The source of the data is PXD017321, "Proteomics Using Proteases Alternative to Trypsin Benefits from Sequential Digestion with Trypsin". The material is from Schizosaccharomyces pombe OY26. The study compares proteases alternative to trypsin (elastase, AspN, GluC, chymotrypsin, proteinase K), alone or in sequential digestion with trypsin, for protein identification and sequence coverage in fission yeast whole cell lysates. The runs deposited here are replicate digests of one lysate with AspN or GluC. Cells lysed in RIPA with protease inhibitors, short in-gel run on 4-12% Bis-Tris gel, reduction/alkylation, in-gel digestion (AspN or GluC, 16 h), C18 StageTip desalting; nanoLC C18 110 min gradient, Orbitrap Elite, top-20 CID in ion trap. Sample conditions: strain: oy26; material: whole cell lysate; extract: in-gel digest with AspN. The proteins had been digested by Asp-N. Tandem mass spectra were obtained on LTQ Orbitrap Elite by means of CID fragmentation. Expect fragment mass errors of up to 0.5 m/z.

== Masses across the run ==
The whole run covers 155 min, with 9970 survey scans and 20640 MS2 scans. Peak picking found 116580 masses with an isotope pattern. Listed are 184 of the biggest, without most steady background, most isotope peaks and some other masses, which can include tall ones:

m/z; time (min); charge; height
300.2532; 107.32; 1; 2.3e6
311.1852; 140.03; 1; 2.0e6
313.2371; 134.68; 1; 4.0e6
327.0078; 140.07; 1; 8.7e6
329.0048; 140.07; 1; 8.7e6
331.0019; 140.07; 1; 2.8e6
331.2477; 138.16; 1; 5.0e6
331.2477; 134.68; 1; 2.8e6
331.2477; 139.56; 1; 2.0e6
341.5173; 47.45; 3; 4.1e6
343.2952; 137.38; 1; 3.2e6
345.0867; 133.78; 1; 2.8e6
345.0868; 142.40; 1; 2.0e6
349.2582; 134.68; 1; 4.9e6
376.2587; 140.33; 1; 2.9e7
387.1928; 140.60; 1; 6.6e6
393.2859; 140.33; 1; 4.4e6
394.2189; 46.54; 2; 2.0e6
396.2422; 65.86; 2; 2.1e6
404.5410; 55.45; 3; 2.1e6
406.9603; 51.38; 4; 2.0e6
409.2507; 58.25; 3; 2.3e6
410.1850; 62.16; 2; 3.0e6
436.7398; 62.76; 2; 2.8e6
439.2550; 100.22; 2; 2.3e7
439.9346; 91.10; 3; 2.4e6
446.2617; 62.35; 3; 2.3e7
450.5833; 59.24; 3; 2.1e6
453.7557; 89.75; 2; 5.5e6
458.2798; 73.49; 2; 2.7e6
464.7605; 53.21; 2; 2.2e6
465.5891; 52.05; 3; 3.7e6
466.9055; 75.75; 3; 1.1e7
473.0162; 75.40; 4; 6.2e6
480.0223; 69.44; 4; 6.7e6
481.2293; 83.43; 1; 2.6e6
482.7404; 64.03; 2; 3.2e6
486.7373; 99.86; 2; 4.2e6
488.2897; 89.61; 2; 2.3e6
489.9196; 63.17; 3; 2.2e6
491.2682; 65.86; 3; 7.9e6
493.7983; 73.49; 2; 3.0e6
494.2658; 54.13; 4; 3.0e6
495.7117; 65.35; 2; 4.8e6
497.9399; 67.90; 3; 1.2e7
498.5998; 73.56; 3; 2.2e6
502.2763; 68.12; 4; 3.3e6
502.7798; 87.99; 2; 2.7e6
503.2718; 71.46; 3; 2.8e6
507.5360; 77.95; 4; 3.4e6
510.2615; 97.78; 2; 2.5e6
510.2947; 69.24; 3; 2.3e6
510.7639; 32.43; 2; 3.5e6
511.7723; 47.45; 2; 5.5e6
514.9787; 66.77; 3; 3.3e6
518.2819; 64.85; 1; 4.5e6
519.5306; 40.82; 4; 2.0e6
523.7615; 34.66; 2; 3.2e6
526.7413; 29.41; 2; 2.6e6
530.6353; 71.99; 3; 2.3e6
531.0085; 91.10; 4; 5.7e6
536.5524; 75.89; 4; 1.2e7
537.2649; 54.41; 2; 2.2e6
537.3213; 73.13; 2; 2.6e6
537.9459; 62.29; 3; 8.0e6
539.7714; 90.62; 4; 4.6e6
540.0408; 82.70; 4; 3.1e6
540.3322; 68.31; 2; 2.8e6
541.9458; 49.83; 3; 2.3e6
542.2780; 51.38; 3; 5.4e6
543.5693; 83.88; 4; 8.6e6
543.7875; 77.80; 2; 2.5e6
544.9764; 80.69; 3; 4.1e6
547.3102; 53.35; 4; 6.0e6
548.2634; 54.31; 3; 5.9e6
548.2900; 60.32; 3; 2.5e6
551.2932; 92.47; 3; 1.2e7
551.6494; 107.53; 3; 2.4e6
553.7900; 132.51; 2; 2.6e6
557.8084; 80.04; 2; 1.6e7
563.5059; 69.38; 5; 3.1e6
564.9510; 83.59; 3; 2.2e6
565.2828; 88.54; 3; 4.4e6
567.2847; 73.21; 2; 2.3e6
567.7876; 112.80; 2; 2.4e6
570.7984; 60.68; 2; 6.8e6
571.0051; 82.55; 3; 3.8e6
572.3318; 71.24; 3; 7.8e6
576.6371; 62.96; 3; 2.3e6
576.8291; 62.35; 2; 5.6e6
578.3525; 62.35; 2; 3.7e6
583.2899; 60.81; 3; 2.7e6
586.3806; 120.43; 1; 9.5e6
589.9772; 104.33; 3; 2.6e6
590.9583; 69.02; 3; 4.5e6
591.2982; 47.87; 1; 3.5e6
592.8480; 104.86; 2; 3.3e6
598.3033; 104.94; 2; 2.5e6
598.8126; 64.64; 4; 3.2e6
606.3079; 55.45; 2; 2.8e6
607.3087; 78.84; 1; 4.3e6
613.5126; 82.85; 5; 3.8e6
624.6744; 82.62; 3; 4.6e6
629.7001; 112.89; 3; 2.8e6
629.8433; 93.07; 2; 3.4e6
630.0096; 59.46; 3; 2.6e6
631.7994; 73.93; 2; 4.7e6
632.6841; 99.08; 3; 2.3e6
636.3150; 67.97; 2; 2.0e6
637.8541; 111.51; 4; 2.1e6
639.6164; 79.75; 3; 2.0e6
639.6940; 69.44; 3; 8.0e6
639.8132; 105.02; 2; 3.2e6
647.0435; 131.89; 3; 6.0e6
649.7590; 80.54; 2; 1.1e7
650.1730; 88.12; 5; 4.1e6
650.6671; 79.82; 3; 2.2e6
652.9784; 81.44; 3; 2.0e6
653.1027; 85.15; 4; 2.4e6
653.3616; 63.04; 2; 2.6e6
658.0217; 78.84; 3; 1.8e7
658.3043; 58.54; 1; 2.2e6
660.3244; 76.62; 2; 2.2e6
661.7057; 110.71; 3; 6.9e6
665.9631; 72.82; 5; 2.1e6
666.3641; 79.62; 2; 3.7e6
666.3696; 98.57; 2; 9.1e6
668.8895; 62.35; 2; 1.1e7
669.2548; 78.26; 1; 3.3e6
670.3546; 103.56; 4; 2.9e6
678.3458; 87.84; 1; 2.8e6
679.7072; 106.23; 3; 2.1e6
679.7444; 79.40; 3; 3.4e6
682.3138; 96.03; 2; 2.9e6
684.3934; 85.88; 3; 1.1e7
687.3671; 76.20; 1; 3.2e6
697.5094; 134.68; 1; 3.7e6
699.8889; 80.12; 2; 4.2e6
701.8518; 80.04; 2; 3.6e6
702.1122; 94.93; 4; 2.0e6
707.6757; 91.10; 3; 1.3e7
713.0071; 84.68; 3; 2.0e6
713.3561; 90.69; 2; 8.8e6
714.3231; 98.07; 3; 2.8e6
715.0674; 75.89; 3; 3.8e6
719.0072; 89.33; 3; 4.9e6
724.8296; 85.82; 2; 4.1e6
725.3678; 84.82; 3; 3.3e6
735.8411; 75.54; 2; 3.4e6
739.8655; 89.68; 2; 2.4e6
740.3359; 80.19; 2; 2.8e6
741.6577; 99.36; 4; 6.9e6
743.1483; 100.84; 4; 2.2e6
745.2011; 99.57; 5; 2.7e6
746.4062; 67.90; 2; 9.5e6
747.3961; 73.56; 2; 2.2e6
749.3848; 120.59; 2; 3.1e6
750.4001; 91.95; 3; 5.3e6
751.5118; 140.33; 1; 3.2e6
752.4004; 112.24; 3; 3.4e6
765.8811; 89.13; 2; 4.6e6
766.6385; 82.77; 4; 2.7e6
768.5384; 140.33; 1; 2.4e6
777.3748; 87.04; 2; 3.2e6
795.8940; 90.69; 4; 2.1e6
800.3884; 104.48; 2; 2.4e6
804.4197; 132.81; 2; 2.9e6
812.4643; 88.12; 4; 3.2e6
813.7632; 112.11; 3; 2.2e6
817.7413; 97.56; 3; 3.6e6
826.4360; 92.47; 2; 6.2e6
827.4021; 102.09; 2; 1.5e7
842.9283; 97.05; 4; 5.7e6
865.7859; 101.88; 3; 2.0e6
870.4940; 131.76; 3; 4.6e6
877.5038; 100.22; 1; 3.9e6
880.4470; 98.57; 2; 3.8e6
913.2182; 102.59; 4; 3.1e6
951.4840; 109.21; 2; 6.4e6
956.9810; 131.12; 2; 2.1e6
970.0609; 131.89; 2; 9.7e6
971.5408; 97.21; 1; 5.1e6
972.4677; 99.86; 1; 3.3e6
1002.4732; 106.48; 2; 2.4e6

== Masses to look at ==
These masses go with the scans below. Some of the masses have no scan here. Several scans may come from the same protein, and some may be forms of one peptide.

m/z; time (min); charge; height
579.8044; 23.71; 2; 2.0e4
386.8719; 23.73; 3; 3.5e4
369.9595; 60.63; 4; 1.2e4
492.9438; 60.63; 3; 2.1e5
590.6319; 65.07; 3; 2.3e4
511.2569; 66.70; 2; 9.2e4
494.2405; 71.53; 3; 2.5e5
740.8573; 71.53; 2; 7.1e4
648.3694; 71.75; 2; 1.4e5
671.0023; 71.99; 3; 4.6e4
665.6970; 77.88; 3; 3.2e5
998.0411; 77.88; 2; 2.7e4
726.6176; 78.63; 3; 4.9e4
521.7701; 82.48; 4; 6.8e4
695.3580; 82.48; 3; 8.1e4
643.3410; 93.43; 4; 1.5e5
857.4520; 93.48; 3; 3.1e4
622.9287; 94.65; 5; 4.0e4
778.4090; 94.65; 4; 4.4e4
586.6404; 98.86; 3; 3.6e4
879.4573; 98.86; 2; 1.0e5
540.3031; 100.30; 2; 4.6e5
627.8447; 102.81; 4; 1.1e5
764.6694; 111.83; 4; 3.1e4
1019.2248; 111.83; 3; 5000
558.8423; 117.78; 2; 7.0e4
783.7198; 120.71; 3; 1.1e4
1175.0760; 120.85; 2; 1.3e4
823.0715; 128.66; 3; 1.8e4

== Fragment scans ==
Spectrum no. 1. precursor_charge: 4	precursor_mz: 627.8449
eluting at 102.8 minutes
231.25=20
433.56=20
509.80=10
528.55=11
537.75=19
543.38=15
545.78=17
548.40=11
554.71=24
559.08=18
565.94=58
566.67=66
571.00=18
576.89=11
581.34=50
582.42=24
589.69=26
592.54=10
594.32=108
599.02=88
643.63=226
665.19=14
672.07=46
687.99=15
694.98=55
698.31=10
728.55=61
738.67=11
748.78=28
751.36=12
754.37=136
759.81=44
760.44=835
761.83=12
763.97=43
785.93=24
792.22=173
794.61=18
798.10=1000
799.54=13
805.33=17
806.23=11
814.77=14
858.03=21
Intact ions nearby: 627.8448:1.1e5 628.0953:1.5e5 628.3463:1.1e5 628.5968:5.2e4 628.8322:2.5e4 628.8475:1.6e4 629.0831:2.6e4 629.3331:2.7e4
Annotated peaks:
m/z 231.25: y2 +LV
m/z 581.34: y6
m/z 672.07: b11²⁺
m/z 763.97: b13²⁺ +IA
m/z 858.03: b15²⁺ +TS
m/z 643.63: b17³⁺ +GR
m/z 760.44: b21³⁺
m/z 798.10: b22³⁺ +L
m/z 582.42: y6 isotope
Interpretation: DLPRRIDEAFEIATSGRPGPVLV [high]
From: Acetolactate synthase, mitochondrial (ilv1, P36620)

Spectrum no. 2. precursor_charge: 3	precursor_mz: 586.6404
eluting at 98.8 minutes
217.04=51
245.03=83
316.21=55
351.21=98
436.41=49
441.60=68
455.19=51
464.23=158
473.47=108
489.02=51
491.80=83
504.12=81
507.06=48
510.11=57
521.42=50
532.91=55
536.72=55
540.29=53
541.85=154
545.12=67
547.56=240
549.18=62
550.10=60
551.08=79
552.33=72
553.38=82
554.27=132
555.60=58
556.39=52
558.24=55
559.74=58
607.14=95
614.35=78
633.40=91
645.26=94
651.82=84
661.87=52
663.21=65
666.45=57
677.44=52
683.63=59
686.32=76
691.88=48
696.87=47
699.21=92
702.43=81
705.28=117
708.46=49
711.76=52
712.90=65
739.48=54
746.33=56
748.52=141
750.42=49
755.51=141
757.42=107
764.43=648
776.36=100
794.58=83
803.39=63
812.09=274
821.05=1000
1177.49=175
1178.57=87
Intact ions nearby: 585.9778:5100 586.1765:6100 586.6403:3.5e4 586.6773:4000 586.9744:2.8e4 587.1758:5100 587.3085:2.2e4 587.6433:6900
Annotated peaks:
m/z 794.58: y8
m/z 491.80: y10²⁺ +TS
m/z 757.42: y15²⁺
m/z 245.03: b2 +DE
m/z 316.21: b3 +A
m/z 705.28: b6 +FEI
m/z 776.36: b7 +A
m/z 1177.49: b11
m/z 666.45: b13²⁺ +PG
m/z 764.43: b15²⁺ +PV
m/z 821.05: b16²⁺ +L
m/z 712.90: y14-H2O²⁺
m/z 748.52: y15-H2O²⁺
m/z 755.51: b15-H2O²⁺
m/z 812.09: b16-H2O²⁺
m/z 217.04: a2
m/z 1178.57: b11 isotope
Interpretation: DEAFEIATSGRPGPVLV [high]
From: Acetolactate synthase, mitochondrial (ilv1, P36620)

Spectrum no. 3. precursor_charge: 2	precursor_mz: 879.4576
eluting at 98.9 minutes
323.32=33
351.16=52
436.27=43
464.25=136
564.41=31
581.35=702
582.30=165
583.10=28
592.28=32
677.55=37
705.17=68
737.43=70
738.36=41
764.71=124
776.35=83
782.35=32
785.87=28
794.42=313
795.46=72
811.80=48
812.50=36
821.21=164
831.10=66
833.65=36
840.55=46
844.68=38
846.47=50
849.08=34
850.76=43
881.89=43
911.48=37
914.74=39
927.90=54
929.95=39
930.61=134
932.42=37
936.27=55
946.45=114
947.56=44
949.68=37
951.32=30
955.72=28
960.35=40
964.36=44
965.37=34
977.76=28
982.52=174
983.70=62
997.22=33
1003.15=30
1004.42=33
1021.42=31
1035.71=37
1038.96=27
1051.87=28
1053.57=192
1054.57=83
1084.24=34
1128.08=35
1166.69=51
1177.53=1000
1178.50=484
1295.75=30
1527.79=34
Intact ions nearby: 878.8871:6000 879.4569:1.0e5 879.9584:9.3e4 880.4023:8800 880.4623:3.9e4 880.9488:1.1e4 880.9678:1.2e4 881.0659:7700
Same neutral mass as scan 2, at another charge and at about the same time. Recurring here: that scan's b6, b7, b11, b15²⁺ and y8.
Annotated peaks:
m/z 581.35: y6
m/z 737.43: y7 +R
m/z 794.42: y8 +G
m/z 982.52: y10 +TS
m/z 1053.57: y11 +A
m/z 1166.69: y12 +I
m/z 1295.75: y13 +E
m/z 592.28: b5
m/z 705.17: b6 +I
m/z 776.35: b7 +A
m/z 964.36: b9 +TS
m/z 1021.42: b10 +G
m/z 1177.53: b11 +R
m/z 1527.79: b15
m/z 764.71: b15²⁺
m/z 946.45: b9-H2O
m/z 582.30: y6 isotope
m/z 738.36: y7 isotope
m/z 795.46: y8 isotope
m/z 947.56: b9-H2O isotope
m/z 965.37: b9 isotope
m/z 983.70: y10 isotope
m/z 1054.57: y11 isotope
m/z 1178.50: b11 isotope
Interpretation: DEAFEIATSGRPGPVLV [high]
From: Acetolactate synthase, mitochondrial (ilv1, P36620)

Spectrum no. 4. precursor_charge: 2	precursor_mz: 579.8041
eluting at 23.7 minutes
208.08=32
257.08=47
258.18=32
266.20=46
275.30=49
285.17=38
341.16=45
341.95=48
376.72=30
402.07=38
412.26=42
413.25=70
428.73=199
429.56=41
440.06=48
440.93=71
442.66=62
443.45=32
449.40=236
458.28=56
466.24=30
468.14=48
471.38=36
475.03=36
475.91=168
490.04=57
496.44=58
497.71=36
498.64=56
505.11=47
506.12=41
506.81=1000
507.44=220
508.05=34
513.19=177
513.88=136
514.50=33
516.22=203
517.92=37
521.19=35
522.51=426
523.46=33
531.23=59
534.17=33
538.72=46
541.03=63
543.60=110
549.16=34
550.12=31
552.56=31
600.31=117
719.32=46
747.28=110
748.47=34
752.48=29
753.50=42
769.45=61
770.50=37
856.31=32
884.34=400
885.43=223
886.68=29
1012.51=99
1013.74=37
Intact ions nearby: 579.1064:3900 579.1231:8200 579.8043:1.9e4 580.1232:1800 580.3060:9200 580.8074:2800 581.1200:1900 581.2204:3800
Annotated peaks:
m/z 275.30: y2 +KK
m/z 412.26: y3 +H
m/z 522.51: y8²⁺
m/z 471.38: b4
m/z 600.31: b5 +E
m/z 747.28: b6 +F
m/z 884.34: b7 +H
m/z 1012.51: b8 +K
m/z 506.81: b8²⁺
m/z 449.40: y7-H2O²⁺
m/z 513.19: y8-H2O²⁺
m/z 748.47: b6 isotope
m/z 885.43: b7 isotope
Interpretation: DQAREFHKK [high]
From: Adenylyl-sulfate kinase (met14, Q9P7G9)

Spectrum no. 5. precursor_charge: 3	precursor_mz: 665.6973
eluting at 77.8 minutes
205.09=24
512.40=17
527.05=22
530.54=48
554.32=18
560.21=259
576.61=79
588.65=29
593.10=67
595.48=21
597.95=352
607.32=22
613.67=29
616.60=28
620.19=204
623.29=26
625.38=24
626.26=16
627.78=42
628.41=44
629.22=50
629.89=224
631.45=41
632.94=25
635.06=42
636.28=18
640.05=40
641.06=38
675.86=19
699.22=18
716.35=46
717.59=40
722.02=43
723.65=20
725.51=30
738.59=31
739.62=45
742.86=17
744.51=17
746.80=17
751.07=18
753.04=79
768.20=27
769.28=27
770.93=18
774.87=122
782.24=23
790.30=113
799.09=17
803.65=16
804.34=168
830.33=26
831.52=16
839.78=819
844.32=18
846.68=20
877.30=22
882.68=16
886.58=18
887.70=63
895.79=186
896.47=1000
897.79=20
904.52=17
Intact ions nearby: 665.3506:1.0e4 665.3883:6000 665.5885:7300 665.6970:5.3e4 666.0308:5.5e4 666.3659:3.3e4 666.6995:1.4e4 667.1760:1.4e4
Annotated peaks:
m/z 205.09: y2 +EG
m/z 716.35: y7
m/z 527.05: b10²⁺
m/z 739.62: b14²⁺
m/z 804.34: b15²⁺ +E
m/z 839.78: b16²⁺ +A
m/z 560.21: b16³⁺
m/z 896.47: b17²⁺ +I
m/z 597.95: b17³⁺
Interpretation: DISPKNIGKVVQPTEAIEG [fairly high]
From: Acetolactate synthase, mitochondrial (ilv1, P36620)

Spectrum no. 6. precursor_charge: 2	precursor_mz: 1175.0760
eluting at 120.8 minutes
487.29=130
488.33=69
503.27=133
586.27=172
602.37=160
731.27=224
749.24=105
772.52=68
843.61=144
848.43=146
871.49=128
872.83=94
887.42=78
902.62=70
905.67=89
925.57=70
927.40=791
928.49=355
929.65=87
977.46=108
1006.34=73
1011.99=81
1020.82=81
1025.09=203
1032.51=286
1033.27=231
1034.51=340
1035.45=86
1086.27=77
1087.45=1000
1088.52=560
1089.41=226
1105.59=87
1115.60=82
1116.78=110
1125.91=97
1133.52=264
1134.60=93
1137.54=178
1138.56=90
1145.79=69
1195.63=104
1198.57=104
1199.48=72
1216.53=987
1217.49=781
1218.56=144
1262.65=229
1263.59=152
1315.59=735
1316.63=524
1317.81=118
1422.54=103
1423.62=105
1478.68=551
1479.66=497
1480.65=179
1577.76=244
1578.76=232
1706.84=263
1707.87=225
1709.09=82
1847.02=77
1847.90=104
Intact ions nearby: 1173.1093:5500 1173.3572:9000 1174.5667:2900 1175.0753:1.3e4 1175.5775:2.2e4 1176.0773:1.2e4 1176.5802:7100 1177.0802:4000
Annotated peaks:
m/z 503.27: y4
m/z 602.37: y5 +V
m/z 731.27: y6 +E
m/z 927.40: y8 +PV
m/z 1087.45: y9 +C[Carbamidomethyl]
m/z 1216.53: y10 +E
m/z 1315.59: y11 +V
m/z 1478.68: y12 +Y
m/z 1577.76: y13 +V
m/z 1706.84: y14 +E
m/z 1032.51: y17²⁺ +PFI
m/z 772.52: b7
m/z 871.49: b8 +V
m/z 1034.51: b9 +Y
m/z 1133.52: b10 +V
m/z 1262.65: b11 +E
m/z 1422.54: b12 +C[Carbamidomethyl]
m/z 1847.02: b16
m/z 1198.57: y10-H2O
m/z 1115.60: b10-H2O
m/z 1105.59: a10
m/z 928.49: y8 isotope
m/z 1035.45: b9 isotope
m/z 1088.52: y9 isotope
m/z 1134.60: b10 isotope
m/z 1217.49: y10 isotope
m/z 1263.59: b11 isotope
m/z 1316.63: y11 isotope
m/z 1423.62: b12 isotope
m/z 1479.66: y12 isotope
m/z 1578.76: y13 isotope
m/z 1707.87: y14 isotope
m/z 1847.90: b16 isotope
Interpretation: DGLPFIEVYVEC[Carbamidomethyl]PVEVAEQR [high]
From: Adenylyl-sulfate kinase (met14, Q9P7G9)

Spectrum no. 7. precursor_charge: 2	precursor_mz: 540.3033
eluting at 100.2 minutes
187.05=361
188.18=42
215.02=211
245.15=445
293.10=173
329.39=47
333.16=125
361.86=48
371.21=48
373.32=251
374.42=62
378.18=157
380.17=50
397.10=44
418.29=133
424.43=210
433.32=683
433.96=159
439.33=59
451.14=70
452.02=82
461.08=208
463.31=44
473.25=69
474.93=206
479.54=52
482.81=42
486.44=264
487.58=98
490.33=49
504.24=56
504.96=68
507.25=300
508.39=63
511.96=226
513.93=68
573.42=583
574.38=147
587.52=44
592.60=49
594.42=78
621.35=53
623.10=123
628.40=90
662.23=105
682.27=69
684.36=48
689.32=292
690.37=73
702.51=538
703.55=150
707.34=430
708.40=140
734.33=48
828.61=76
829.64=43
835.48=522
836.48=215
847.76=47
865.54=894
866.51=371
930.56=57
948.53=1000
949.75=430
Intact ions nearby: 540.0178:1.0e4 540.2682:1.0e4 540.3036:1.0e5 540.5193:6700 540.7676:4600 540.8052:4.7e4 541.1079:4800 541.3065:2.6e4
Annotated peaks:
m/z 245.15: y2 +LL
m/z 373.32: y3 +K
m/z 486.44: y4 +L
m/z 573.42: y5 +S
m/z 702.51: y6 +E
m/z 865.54: y7 +Y
m/z 433.32: y7²⁺
m/z 482.81: y8²⁺ +V
m/z 215.02: b2 +DV
m/z 378.18: b3 +Y
m/z 507.25: b4 +E
m/z 707.34: b6 +SL
m/z 835.48: b7 +K
m/z 418.29: b7²⁺
m/z 948.53: b8 +L
m/z 474.93: b8²⁺
m/z 684.36: y6-H2O
m/z 424.43: y7-H2O²⁺
m/z 689.32: b6-H2O
m/z 930.56: b8-H2O
m/z 187.05: a2
m/z 374.42: y3 isotope
m/z 487.58: y4 isotope
m/z 508.39: b4 isotope
m/z 574.38: y5 isotope
m/z 690.37: b6-H2O isotope
m/z 703.55: y6 isotope
m/z 708.40: b6 isotope
m/z 836.48: b7 isotope
m/z 866.51: y7 isotope
Interpretation: DVYESLKLL [high]
From: Acetolactate synthase, mitochondrial (ilv1, P36620)

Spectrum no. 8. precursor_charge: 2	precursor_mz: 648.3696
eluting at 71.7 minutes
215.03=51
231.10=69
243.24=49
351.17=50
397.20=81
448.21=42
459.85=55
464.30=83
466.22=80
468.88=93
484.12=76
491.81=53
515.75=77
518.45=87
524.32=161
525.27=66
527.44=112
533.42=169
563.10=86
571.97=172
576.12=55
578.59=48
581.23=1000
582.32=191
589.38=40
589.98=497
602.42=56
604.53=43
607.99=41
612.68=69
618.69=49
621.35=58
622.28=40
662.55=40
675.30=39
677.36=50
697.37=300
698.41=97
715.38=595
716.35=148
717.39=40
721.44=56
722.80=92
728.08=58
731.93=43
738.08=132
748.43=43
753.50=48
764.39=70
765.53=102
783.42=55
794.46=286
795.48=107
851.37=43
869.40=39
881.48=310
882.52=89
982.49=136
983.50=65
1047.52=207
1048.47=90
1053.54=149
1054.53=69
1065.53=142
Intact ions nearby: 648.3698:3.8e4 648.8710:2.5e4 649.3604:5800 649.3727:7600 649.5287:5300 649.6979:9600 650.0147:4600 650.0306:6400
Compared with scan 2, the neutral mass is about 462.17 Da lighter. Shared peaks include scan 2's y8 and y10²⁺. Moved by the same mass, divided by the ion's charge: that scan's b6 to 243.24 (b2 here), b11 to 715.38 (b7 here), b15²⁺ to 533.42 (b11²⁺ here), b16²⁺ to 589.98 (b12²⁺ here).
Annotated peaks:
m/z 231.10: y2 +LV
m/z 581.23: y6
m/z 794.46: y8 +GR
m/z 881.48: y9 +S
m/z 982.49: y10 +T
m/z 491.81: y10²⁺
m/z 1053.54: y11 +A
m/z 527.44: y11²⁺
m/z 243.24: b2 +EI
m/z 715.38: b7
m/z 869.40: b9 +PG
m/z 1065.53: b11 +PV
m/z 533.42: b11²⁺
m/z 589.98: b12²⁺ +L
m/z 466.22: y5-H2O
m/z 518.45: y11-H2O²⁺
m/z 397.20: b4-H2O
m/z 697.37: b7-H2O
m/z 851.37: b9-H2O
m/z 1047.52: b11-H2O
m/z 215.03: a2
m/z 582.32: y6 isotope
m/z 698.41: b7-H2O isotope
m/z 716.35: b7 isotope
m/z 795.48: y8 isotope
m/z 882.52: y9 isotope
m/z 983.50: y10 isotope
m/z 1054.53: y11 isotope
Interpretation: EIATSGRPGPVLV [high]
From: Acetolactate synthase, mitochondrial (ilv1, P36620)

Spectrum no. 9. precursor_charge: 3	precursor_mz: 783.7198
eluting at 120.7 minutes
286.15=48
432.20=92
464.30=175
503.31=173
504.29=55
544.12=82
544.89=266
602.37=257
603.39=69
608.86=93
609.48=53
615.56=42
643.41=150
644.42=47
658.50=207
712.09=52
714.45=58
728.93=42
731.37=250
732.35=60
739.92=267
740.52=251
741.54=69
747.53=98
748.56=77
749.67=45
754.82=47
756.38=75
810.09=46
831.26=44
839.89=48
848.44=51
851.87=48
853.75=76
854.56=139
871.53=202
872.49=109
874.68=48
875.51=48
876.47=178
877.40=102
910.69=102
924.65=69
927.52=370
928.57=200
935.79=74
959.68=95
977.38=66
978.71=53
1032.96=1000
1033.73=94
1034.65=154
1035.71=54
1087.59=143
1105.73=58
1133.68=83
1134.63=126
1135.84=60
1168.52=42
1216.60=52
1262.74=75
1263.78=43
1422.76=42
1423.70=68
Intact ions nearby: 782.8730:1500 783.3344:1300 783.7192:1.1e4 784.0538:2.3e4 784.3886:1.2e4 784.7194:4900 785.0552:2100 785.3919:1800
Same neutral mass as scan 6, in a different charge state and at about the same time. Recurring here: that scan's b12, y4, y5, y6, y8, y9, y10 and y17²⁺.
Annotated peaks:
m/z 432.20: y3 +EQR
m/z 503.31: y4 +A
m/z 602.37: y5 +V
m/z 731.37: y6 +E
m/z 927.52: y8 +PV
m/z 464.30: y8²⁺
m/z 1087.59: y9 +C[Carbamidomethyl]
m/z 1216.60: y10 +E
m/z 608.86: y10²⁺
m/z 658.50: y11²⁺ +V
m/z 739.92: y12²⁺ +Y
m/z 910.69: y15²⁺ +IEV
m/z 1032.96: y17²⁺ +PF
m/z 286.15: b3 +DGL
m/z 643.41: b6 +PFI
m/z 871.53: b8 +EV
m/z 1034.65: b9 +Y
m/z 1133.68: b10 +V
m/z 1262.74: b11 +E
m/z 1422.76: b12 +C[Carbamidomethyl]
m/z 712.09: b12²⁺
m/z 810.09: b14²⁺ +PV
m/z 874.68: b15²⁺ +E
m/z 959.68: b17²⁺ +VA
m/z 714.45: y6-NH3
m/z 504.29: y4 isotope
m/z 603.39: y5 isotope
m/z 644.42: b6 isotope
m/z 732.35: y6 isotope
m/z 872.49: b8 isotope
m/z 928.57: y8 isotope
m/z 1035.71: b9 isotope
m/z 1263.78: b11 isotope
Interpretation: DGLPFIEVYVEC[Carbamidomethyl]PVEVAEQR [high]
From: Adenylyl-sulfate kinase (met14, Q9P7G9)

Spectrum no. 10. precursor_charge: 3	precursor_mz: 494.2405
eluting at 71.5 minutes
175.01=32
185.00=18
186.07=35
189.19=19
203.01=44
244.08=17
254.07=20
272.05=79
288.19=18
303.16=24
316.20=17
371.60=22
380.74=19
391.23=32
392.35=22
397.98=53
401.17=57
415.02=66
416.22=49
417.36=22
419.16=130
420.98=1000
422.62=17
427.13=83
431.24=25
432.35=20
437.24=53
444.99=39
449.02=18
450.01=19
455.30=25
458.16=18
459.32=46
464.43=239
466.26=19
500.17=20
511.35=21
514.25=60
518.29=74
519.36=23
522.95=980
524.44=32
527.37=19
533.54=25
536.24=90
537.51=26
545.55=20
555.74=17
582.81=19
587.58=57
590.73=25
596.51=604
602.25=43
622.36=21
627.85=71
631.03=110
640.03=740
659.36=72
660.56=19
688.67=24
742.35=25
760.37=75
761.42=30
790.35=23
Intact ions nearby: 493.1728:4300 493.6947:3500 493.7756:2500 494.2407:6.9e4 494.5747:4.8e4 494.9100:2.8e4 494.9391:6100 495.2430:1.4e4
Annotated peaks:
m/z 303.16: y2 +FH
m/z 602.25: y5 +GEI
m/z 659.36: y6 +G
m/z 760.37: y7 +T
m/z 522.95: y10²⁺ +VGK
m/z 596.51: y11²⁺ +F
m/z 640.03: y12²⁺ +S
m/z 427.13: y12³⁺
m/z 203.01: b2 +DS
m/z 437.24: b4 +SF
m/z 536.24: b5 +V
m/z 464.43: y9-H2O²⁺
m/z 631.03: y12-H2O²⁺
m/z 272.05: b3-H2O
m/z 419.16: b4-H2O
m/z 761.42: y7 isotope
Interpretation: DSSFVGKTGGEIFH [high]
From: Acetolactate synthase, mitochondrial (ilv1, P36620)

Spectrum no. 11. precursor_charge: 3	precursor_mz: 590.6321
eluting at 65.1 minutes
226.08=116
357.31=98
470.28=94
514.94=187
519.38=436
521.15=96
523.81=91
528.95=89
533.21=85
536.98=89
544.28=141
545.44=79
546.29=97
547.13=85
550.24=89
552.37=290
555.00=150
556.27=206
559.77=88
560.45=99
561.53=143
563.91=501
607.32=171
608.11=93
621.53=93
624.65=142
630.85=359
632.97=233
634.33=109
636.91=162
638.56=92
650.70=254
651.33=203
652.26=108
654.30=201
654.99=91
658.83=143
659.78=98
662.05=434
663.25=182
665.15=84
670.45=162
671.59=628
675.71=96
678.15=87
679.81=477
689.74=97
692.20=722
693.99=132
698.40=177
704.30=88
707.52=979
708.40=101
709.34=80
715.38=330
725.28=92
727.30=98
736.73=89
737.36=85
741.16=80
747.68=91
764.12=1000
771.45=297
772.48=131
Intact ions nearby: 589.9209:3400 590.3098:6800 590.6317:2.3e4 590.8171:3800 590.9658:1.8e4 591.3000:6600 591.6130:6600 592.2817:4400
Annotated peaks:
m/z 556.27: y4
m/z 771.45: y6 +SK
m/z 563.91: y9²⁺ +PEE
m/z 607.32: y10²⁺ +S
m/z 707.52: y12²⁺ +LS
m/z 764.12: y13²⁺ +I
m/z 357.31: b3 +DKI
m/z 470.28: b4 +L
m/z 226.08: b2-H2O
m/z 772.48: y6 isotope
Interpretation: DKILSSPEESKMFMK [high]
From: Signal peptidase complex subunit 3 (spc3, Q10259)

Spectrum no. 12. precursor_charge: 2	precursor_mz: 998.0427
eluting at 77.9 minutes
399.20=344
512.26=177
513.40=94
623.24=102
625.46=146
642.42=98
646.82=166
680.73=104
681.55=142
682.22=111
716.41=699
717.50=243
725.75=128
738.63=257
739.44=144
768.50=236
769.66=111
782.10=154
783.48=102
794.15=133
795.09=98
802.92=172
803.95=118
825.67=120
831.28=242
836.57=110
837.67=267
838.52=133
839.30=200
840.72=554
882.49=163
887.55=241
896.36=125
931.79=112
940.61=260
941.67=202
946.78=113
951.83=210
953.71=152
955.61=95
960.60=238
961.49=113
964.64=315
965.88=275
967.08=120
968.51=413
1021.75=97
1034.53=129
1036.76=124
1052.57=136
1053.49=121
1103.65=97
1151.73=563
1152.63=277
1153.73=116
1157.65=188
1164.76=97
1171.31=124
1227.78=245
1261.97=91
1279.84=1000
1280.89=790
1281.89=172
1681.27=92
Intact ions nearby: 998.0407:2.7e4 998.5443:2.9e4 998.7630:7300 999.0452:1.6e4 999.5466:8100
Annotated peaks:
m/z 716.41: y7
m/z 1227.78: y12
m/z 840.72: y16²⁺
m/z 940.61: y18²⁺ +IS
m/z 768.50: b7
m/z 953.71: b9 +GK
m/z 1052.57: b10 +V
m/z 1151.73: b11 +V
m/z 1279.84: b12 +Q
m/z 960.60: b18²⁺
m/z 717.50: y7 isotope
m/z 769.66: b7 isotope
m/z 1152.63: b11 isotope
m/z 1280.89: b12 isotope
Interpretation: DISPKNIGKVVQPTEAIEG [high]
From: Acetolactate synthase, mitochondrial (ilv1, P36620)

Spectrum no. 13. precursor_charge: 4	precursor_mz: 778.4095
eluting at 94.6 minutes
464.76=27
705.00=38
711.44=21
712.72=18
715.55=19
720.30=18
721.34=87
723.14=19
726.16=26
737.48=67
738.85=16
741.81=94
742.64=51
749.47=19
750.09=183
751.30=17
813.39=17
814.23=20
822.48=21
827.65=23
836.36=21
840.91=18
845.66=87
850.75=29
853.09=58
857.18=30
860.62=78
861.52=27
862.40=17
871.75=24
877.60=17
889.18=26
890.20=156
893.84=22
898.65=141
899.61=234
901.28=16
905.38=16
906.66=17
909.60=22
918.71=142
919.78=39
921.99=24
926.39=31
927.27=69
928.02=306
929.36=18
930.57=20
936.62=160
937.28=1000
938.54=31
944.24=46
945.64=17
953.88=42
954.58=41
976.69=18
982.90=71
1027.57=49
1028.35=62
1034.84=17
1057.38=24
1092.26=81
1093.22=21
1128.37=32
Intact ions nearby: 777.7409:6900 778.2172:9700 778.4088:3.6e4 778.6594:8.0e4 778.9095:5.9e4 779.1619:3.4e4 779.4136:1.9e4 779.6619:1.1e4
Annotated peaks:
m/z 918.71: y17²⁺
m/z 1092.26: b21²⁺
m/z 937.28: b27³⁺
m/z 926.39: b9-H2O
m/z 741.81: b14-H2O²⁺
Interpretation: DDRVTGNVSLFAPQARLAAAEERGGIIHF [fairly high]
From: Acetolactate synthase, mitochondrial (ilv1, P36620)

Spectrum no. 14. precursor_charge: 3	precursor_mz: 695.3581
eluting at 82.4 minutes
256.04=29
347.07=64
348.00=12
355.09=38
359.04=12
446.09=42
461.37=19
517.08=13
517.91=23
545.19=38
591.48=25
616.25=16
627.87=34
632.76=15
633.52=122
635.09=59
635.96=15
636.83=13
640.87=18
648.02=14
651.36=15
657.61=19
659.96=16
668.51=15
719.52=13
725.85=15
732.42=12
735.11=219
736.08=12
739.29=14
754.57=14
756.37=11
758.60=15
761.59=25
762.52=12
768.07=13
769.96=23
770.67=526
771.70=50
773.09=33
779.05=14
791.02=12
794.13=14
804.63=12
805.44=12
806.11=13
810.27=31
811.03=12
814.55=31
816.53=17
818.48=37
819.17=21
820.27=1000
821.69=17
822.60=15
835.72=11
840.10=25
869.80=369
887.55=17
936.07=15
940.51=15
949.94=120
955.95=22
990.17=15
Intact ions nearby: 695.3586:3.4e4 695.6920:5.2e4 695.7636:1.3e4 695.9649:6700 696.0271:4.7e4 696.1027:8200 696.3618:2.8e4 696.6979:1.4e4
Annotated peaks:
m/z 517.91: y8²⁺
m/z 591.48: y9²⁺ +F
m/z 635.09: y10²⁺ +S
m/z 735.11: y12²⁺ +VT
m/z 770.67: y13²⁺ +A
m/z 820.27: y14²⁺ +V
m/z 869.80: y15²⁺ +V
m/z 949.94: y16²⁺ +C[Carbamidomethyl]
m/z 633.52: y16³⁺
m/z 347.07: b3 +DAC[Carbamidomethyl]
m/z 446.09: b4 +V
m/z 545.19: b5 +V
Interpretation: DAC[Carbamidomethyl]VVAVTSFISPYRKDR [high]
From: Adenylyl-sulfate kinase (met14, Q9P7G9)

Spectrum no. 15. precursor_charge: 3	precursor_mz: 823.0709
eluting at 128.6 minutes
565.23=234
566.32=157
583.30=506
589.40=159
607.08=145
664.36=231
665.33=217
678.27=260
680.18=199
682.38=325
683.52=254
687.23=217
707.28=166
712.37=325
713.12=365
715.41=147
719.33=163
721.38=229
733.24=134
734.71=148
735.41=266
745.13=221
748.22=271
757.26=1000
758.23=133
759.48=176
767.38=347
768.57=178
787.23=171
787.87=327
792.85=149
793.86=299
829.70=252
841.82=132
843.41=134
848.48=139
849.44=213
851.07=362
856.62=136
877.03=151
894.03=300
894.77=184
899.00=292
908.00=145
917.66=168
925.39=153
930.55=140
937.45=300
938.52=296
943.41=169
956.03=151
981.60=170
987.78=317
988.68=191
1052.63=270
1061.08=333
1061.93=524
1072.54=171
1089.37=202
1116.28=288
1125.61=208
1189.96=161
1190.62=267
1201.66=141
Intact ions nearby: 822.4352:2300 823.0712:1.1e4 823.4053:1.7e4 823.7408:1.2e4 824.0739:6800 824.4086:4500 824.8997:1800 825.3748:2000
Annotated peaks:
m/z 565.23: y5
m/z 767.38: y7 +SD
m/z 937.45: y9 +IG
m/z 583.30: b6
m/z 682.38: b7 +V
m/z 851.07: b18²⁺
m/z 894.77: b19²⁺ +S
m/z 987.78: b21²⁺ +DA
m/z 1061.08: b22²⁺ +F
m/z 664.36: b7-H2O
m/z 768.57: y7 isotope
Interpretation: DGTPLVVFSGQVATSAIGSDAFQEA [fairly high]
From: Acetolactate synthase, mitochondrial (ilv1, P36620)

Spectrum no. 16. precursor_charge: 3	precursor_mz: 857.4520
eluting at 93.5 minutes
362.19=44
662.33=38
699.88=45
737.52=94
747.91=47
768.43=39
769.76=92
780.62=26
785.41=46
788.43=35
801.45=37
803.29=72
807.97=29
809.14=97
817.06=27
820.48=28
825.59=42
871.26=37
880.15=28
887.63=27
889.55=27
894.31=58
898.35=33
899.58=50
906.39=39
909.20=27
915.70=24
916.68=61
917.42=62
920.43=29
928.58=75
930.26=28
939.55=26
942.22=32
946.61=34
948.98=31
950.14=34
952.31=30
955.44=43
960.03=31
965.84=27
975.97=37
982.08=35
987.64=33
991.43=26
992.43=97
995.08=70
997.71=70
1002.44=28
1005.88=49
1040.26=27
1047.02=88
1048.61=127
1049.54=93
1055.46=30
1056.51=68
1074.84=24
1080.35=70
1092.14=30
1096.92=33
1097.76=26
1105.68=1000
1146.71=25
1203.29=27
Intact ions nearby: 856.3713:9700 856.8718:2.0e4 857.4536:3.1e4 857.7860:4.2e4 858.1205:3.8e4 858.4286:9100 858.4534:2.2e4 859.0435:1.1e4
Annotated peaks:
m/z 362.19: y3 +PVF
m/z 737.52: y14²⁺
m/z 801.45: y15²⁺ +K
m/z 992.43: b18²⁺
m/z 1048.61: b19²⁺ +I
m/z 769.76: b13²⁺ or b21³⁺
Interpretation: DMMLKHNVKHVFGYPGGAILPVF [fairly high]
From: Acetolactate synthase, mitochondrial (ilv1, P36620)

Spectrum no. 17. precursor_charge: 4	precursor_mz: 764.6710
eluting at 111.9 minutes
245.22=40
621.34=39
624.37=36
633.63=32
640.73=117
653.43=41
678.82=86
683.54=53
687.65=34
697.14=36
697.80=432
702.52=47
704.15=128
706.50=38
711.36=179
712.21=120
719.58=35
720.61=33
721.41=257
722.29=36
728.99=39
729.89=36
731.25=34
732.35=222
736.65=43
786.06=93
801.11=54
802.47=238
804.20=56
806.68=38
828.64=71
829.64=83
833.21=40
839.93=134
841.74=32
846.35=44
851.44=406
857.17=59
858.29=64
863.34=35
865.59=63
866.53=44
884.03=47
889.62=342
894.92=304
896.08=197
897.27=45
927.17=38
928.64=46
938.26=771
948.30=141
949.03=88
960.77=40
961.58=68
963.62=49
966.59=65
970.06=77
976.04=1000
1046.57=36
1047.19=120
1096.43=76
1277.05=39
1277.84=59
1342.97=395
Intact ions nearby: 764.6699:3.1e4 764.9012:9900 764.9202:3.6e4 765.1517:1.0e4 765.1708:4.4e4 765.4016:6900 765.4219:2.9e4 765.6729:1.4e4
Compared with scan 7, the neutral mass is about 1976.06 Da heavier. The peaks in common include scan 7's y2, y6 and y7.
Annotated peaks:
m/z 245.22: y2 +LL
m/z 702.52: y6
m/z 865.59: y7 +Y
m/z 804.20: b15²⁺
m/z 839.93: b16²⁺ +A
m/z 960.77: b18²⁺ +IE
m/z 1046.57: b20²⁺ +GD
m/z 938.26: b26³⁺
m/z 640.73: b12²⁺ or b18³⁺
m/z 866.53: y7 isotope
Interpretation: DISPKNIGKVVQPTEAIEGDVYESLKLL [fairly high]
From: Acetolactate synthase, mitochondrial (ilv1, P36620)

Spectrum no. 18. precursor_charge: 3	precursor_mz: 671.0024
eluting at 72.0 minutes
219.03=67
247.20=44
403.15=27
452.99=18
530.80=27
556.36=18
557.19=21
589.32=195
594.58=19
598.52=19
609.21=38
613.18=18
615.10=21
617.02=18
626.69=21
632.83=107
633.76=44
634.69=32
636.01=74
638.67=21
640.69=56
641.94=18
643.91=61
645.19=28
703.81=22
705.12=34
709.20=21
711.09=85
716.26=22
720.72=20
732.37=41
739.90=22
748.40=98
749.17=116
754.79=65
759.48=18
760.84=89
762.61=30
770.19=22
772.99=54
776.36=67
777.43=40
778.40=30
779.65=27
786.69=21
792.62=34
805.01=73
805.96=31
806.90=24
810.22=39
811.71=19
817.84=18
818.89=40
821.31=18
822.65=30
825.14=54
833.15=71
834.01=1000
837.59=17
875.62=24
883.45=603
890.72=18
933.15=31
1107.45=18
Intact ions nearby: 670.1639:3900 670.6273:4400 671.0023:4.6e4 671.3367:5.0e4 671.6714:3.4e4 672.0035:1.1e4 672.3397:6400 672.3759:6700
Annotated peaks:
m/z 776.36: y6
m/z 705.12: y11²⁺
m/z 748.40: y12²⁺ +S
m/z 805.01: y13²⁺ +I
m/z 632.83: y16³⁺ +MVG
m/z 247.20: b2 +DM
m/z 403.15: b4 +VG
m/z 1107.45: b10
m/z 711.09: b12²⁺ +KW
m/z 933.15: b16²⁺
m/z 219.03: a2
m/z 589.32: y15³⁺ or b15³⁺
m/z 883.45: b15²⁺ or y15²⁺
m/z 777.43: y6 isotope
Interpretation: DMVGISRSC[Carbamidomethyl]TKWNVMVK [high]
From: Acetolactate synthase, mitochondrial (ilv1, P36620)

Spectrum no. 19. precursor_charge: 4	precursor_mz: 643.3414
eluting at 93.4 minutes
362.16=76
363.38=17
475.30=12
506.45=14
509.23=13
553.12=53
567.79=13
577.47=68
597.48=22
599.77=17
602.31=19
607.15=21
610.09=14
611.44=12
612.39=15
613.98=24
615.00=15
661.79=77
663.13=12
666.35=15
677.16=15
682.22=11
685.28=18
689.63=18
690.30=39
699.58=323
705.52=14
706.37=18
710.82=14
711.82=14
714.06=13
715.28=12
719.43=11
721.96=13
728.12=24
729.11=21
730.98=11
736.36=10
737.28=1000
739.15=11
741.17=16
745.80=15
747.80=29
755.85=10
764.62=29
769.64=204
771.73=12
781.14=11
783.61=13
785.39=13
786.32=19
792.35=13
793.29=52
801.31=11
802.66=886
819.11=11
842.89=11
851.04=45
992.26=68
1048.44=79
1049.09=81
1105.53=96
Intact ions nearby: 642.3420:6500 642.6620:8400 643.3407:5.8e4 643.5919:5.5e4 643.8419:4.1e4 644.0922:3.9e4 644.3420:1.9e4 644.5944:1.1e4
The same neutral mass as scan 16, in a different charge state and at about the same time. Recurring here: scan 16's b18²⁺, b19²⁺ and y3.
Annotated peaks:
m/z 362.16: y3 +PVF
m/z 992.26: b18²⁺
m/z 661.79: b18³⁺
m/z 1048.44: b19²⁺ +I
m/z 699.58: b19³⁺
m/z 1105.53: b20²⁺ +L
m/z 802.66: b22³⁺ +PV
m/z 737.28: y14²⁺ or b20³⁺
m/z 769.64: b13²⁺ or b21³⁺
Interpretation: DMMLKHNVKHVFGYPGGAILPVF [high]
From: Acetolactate synthase, mitochondrial (ilv1, P36620)

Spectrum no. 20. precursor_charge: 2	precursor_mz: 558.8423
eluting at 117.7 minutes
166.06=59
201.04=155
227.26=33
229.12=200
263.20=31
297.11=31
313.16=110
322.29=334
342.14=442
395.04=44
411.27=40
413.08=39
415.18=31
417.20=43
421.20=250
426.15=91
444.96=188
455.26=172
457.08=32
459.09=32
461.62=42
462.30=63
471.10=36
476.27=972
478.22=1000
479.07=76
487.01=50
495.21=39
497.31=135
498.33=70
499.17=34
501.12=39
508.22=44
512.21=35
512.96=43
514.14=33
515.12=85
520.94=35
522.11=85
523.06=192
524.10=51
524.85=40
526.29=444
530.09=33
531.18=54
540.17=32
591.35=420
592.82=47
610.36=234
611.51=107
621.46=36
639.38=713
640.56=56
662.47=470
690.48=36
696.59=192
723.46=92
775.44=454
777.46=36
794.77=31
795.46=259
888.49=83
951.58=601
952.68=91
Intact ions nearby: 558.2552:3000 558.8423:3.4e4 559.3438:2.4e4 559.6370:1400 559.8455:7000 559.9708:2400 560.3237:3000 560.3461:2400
Annotated peaks:
m/z 166.06: y1 +F
m/z 322.29: y2 +R
m/z 421.20: y3 +V
m/z 478.22: y4 +G
m/z 591.35: y5 +L
m/z 662.47: y6 +A
m/z 775.44: y7 +L
m/z 888.49: y8 +I
m/z 444.96: y8²⁺
m/z 229.12: b2 +DL
m/z 342.14: b3 +I
m/z 455.26: b4 +L
m/z 526.29: b5 +A
m/z 639.38: b6 +L
m/z 795.46: b8 +GV
m/z 951.58: b9 +R
m/z 476.27: b9²⁺
m/z 508.22: b5-H2O
m/z 621.46: b6-H2O
m/z 777.46: b8-H2O
m/z 201.04: a2
m/z 479.07: y4 isotope
m/z 640.56: b6 isotope
m/z 952.68: b9 isotope
Interpretation: DLILALGVRF [high]
From: Acetolactate synthase, mitochondrial (ilv1, P36620)

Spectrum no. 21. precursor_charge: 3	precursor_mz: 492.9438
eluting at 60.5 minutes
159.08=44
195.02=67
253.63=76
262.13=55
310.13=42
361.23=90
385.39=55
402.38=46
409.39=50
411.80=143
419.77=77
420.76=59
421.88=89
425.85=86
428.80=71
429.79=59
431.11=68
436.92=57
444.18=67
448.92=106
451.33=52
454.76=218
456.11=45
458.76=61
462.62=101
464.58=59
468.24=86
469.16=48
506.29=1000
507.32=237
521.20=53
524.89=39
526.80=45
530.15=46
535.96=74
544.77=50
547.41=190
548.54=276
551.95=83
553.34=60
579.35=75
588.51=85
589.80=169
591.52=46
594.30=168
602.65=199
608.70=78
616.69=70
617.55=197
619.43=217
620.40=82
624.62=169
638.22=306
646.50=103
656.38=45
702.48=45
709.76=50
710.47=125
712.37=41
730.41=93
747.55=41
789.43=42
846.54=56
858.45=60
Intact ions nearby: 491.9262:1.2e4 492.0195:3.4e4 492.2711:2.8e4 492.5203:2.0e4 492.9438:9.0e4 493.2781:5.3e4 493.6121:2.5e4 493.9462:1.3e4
Annotated peaks:
m/z 409.39: y3 +SRF
m/z 506.29: y4 +P
m/z 619.43: y5 +I
m/z 747.55: y6 +K
m/z 551.95: y9²⁺ +KNI
m/z 602.65: y10²⁺ +T
m/z 638.22: y11²⁺ +A
m/z 425.85: y11³⁺
m/z 454.76: y12³⁺ +S
m/z 730.41: b7
m/z 858.45: b8 +K
m/z 656.38: b12²⁺
m/z 507.32: y4 isotope
m/z 620.40: y5 isotope
Interpretation: DSATKNIKIPSRF [high]
From: Acetolactate synthase, mitochondrial (ilv1, P36620)

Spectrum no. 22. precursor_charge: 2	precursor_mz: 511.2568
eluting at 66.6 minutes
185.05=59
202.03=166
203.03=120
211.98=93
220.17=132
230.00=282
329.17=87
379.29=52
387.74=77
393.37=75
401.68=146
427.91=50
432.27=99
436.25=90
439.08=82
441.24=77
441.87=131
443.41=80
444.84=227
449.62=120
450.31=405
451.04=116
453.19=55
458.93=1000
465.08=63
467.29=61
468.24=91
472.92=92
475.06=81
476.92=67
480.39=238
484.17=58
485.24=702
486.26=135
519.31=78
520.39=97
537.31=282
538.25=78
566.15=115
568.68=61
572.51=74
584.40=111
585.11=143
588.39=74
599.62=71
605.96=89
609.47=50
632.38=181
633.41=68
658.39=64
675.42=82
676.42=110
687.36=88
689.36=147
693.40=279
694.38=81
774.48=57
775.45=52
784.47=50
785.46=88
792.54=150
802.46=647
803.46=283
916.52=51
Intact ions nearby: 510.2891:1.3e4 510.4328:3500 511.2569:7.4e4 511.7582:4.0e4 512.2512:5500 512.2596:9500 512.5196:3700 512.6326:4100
Annotated peaks:
m/z 220.17: y2 +NS
m/z 537.31: y5 +FGL
m/z 693.40: y6 +R
m/z 792.54: y7 +V
m/z 230.00: b2 +DN
m/z 329.17: b3 +V
m/z 485.24: b4 +R
m/z 632.38: b5 +F
m/z 689.36: b6 +G
m/z 802.46: b7 +L
m/z 916.52: b8 +N
m/z 458.93: b8²⁺
m/z 519.31: y5-H2O
m/z 675.42: y6-H2O
m/z 676.42: y6-NH3
m/z 467.29: b4-H2O
m/z 468.24: b4-NH3
m/z 784.47: b7-H2O
m/z 785.46: b7-NH3
m/z 202.03: a2 or y2-H2O
m/z 486.26: b4 isotope
m/z 538.25: y5 isotope
m/z 633.41: b5 isotope
m/z 694.38: y6 isotope
m/z 803.46: b7 isotope
Interpretation: DNVRFGLNS [high]
From: Adenylyl-sulfate kinase (met14, Q9P7G9)

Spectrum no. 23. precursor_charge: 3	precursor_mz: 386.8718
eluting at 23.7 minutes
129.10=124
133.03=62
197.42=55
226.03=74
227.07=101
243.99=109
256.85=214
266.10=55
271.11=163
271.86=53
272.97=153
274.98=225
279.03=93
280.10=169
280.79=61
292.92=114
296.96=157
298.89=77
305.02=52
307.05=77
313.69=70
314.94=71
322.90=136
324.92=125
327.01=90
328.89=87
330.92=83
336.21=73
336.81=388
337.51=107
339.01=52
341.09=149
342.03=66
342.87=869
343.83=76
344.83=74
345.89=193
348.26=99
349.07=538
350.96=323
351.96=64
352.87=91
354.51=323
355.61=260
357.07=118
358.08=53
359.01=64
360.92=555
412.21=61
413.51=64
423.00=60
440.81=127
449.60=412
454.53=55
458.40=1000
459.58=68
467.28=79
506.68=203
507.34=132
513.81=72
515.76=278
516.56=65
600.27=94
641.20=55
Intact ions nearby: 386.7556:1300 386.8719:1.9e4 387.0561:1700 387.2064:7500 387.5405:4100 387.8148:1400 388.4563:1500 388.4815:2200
The same neutral mass as scan 4, in a different charge state and at about the same time. The peaks in common include scan 4's b5, b8²⁺ and y3.
Annotated peaks:
m/z 412.21: y3 +HKK
m/z 280.10: y4²⁺ +F
m/z 458.40: y7²⁺ +ARE
m/z 243.99: b2 +DQ
m/z 600.27: b5 +ARE
m/z 506.68: b8²⁺ +FHK
m/z 129.10: y1-H2O
m/z 226.03: b2-H2O
m/z 227.07: b2-NH3 or b4-H2O²⁺
Interpretation: DQAREFHKK [high]
From: Adenylyl-sulfate kinase (met14, Q9P7G9)

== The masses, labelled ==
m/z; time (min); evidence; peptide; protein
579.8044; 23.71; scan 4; DQAREFHKK; met14
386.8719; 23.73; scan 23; DQAREFHKK; met14
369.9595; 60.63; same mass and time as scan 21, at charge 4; DSATKNIKIPSRF; ilv1
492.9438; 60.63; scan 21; DSATKNIKIPSRF; ilv1
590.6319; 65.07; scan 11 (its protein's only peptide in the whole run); DKILSSPEESKMFMK; spc3 (rests on one peptide)
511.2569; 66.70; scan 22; DNVRFGLNS; met14
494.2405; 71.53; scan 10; DSSFVGKTGGEIFH; ilv1
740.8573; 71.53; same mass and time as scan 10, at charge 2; DSSFVGKTGGEIFH; ilv1
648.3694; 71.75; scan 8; EIATSGRPGPVLV; ilv1
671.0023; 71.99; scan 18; DMVGISRSC[Carbamidomethyl]TKWNVMVK; ilv1
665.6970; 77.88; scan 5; DISPKNIGKVVQPTEAIEG; ilv1
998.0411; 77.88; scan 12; DISPKNIGKVVQPTEAIEG; ilv1
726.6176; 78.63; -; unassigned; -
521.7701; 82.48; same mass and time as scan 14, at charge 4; DAC[Carbamidomethyl]VVAVTSFISPYRKDR; met14
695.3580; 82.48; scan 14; DAC[Carbamidomethyl]VVAVTSFISPYRKDR; met14
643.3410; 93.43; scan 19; DMMLKHNVKHVFGYPGGAILPVF; ilv1
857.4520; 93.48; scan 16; DMMLKHNVKHVFGYPGGAILPVF; ilv1
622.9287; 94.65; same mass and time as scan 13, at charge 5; DDRVTGNVSLFAPQARLAAAEERGGIIHF; ilv1
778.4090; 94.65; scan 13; DDRVTGNVSLFAPQARLAAAEERGGIIHF; ilv1
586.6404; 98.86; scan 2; DEAFEIATSGRPGPVLV; ilv1
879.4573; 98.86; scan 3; DEAFEIATSGRPGPVLV; ilv1
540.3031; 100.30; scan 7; DVYESLKLL; ilv1
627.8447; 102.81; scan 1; DLPRRIDEAFEIATSGRPGPVLV; ilv1
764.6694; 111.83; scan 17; DISPKNIGKVVQPTEAIEGDVYESLKLL; ilv1
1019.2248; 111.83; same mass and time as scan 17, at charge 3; DISPKNIGKVVQPTEAIEGDVYESLKLL; ilv1
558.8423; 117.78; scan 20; DLILALGVRF; ilv1
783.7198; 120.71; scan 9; DGLPFIEVYVEC[Carbamidomethyl]PVEVAEQR; met14
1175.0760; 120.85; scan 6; DGLPFIEVYVEC[Carbamidomethyl]PVEVAEQR; met14
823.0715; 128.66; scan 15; DGTPLVVFSGQVATSAIGSDAFQEA; ilv1

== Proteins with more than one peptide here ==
- Scans 1, 2, 3, 5, 7, 8, 10, 12, 13, 15, 16, 17, 18, 19, 20 and 21: 13 peptides of Acetolactate synthase, mitochondrial (ilv1, P36620). These scans cover residues 81-117, 175-216, 220-242 and 364-443 of its 669 residues.
- Scans 4, 6, 9, 14, 22 and 23: 4 peptides of Adenylyl-sulfate kinase (met14, Q9P7G9). These scans cover residues 62-70 and 95-141 of its 202 residues.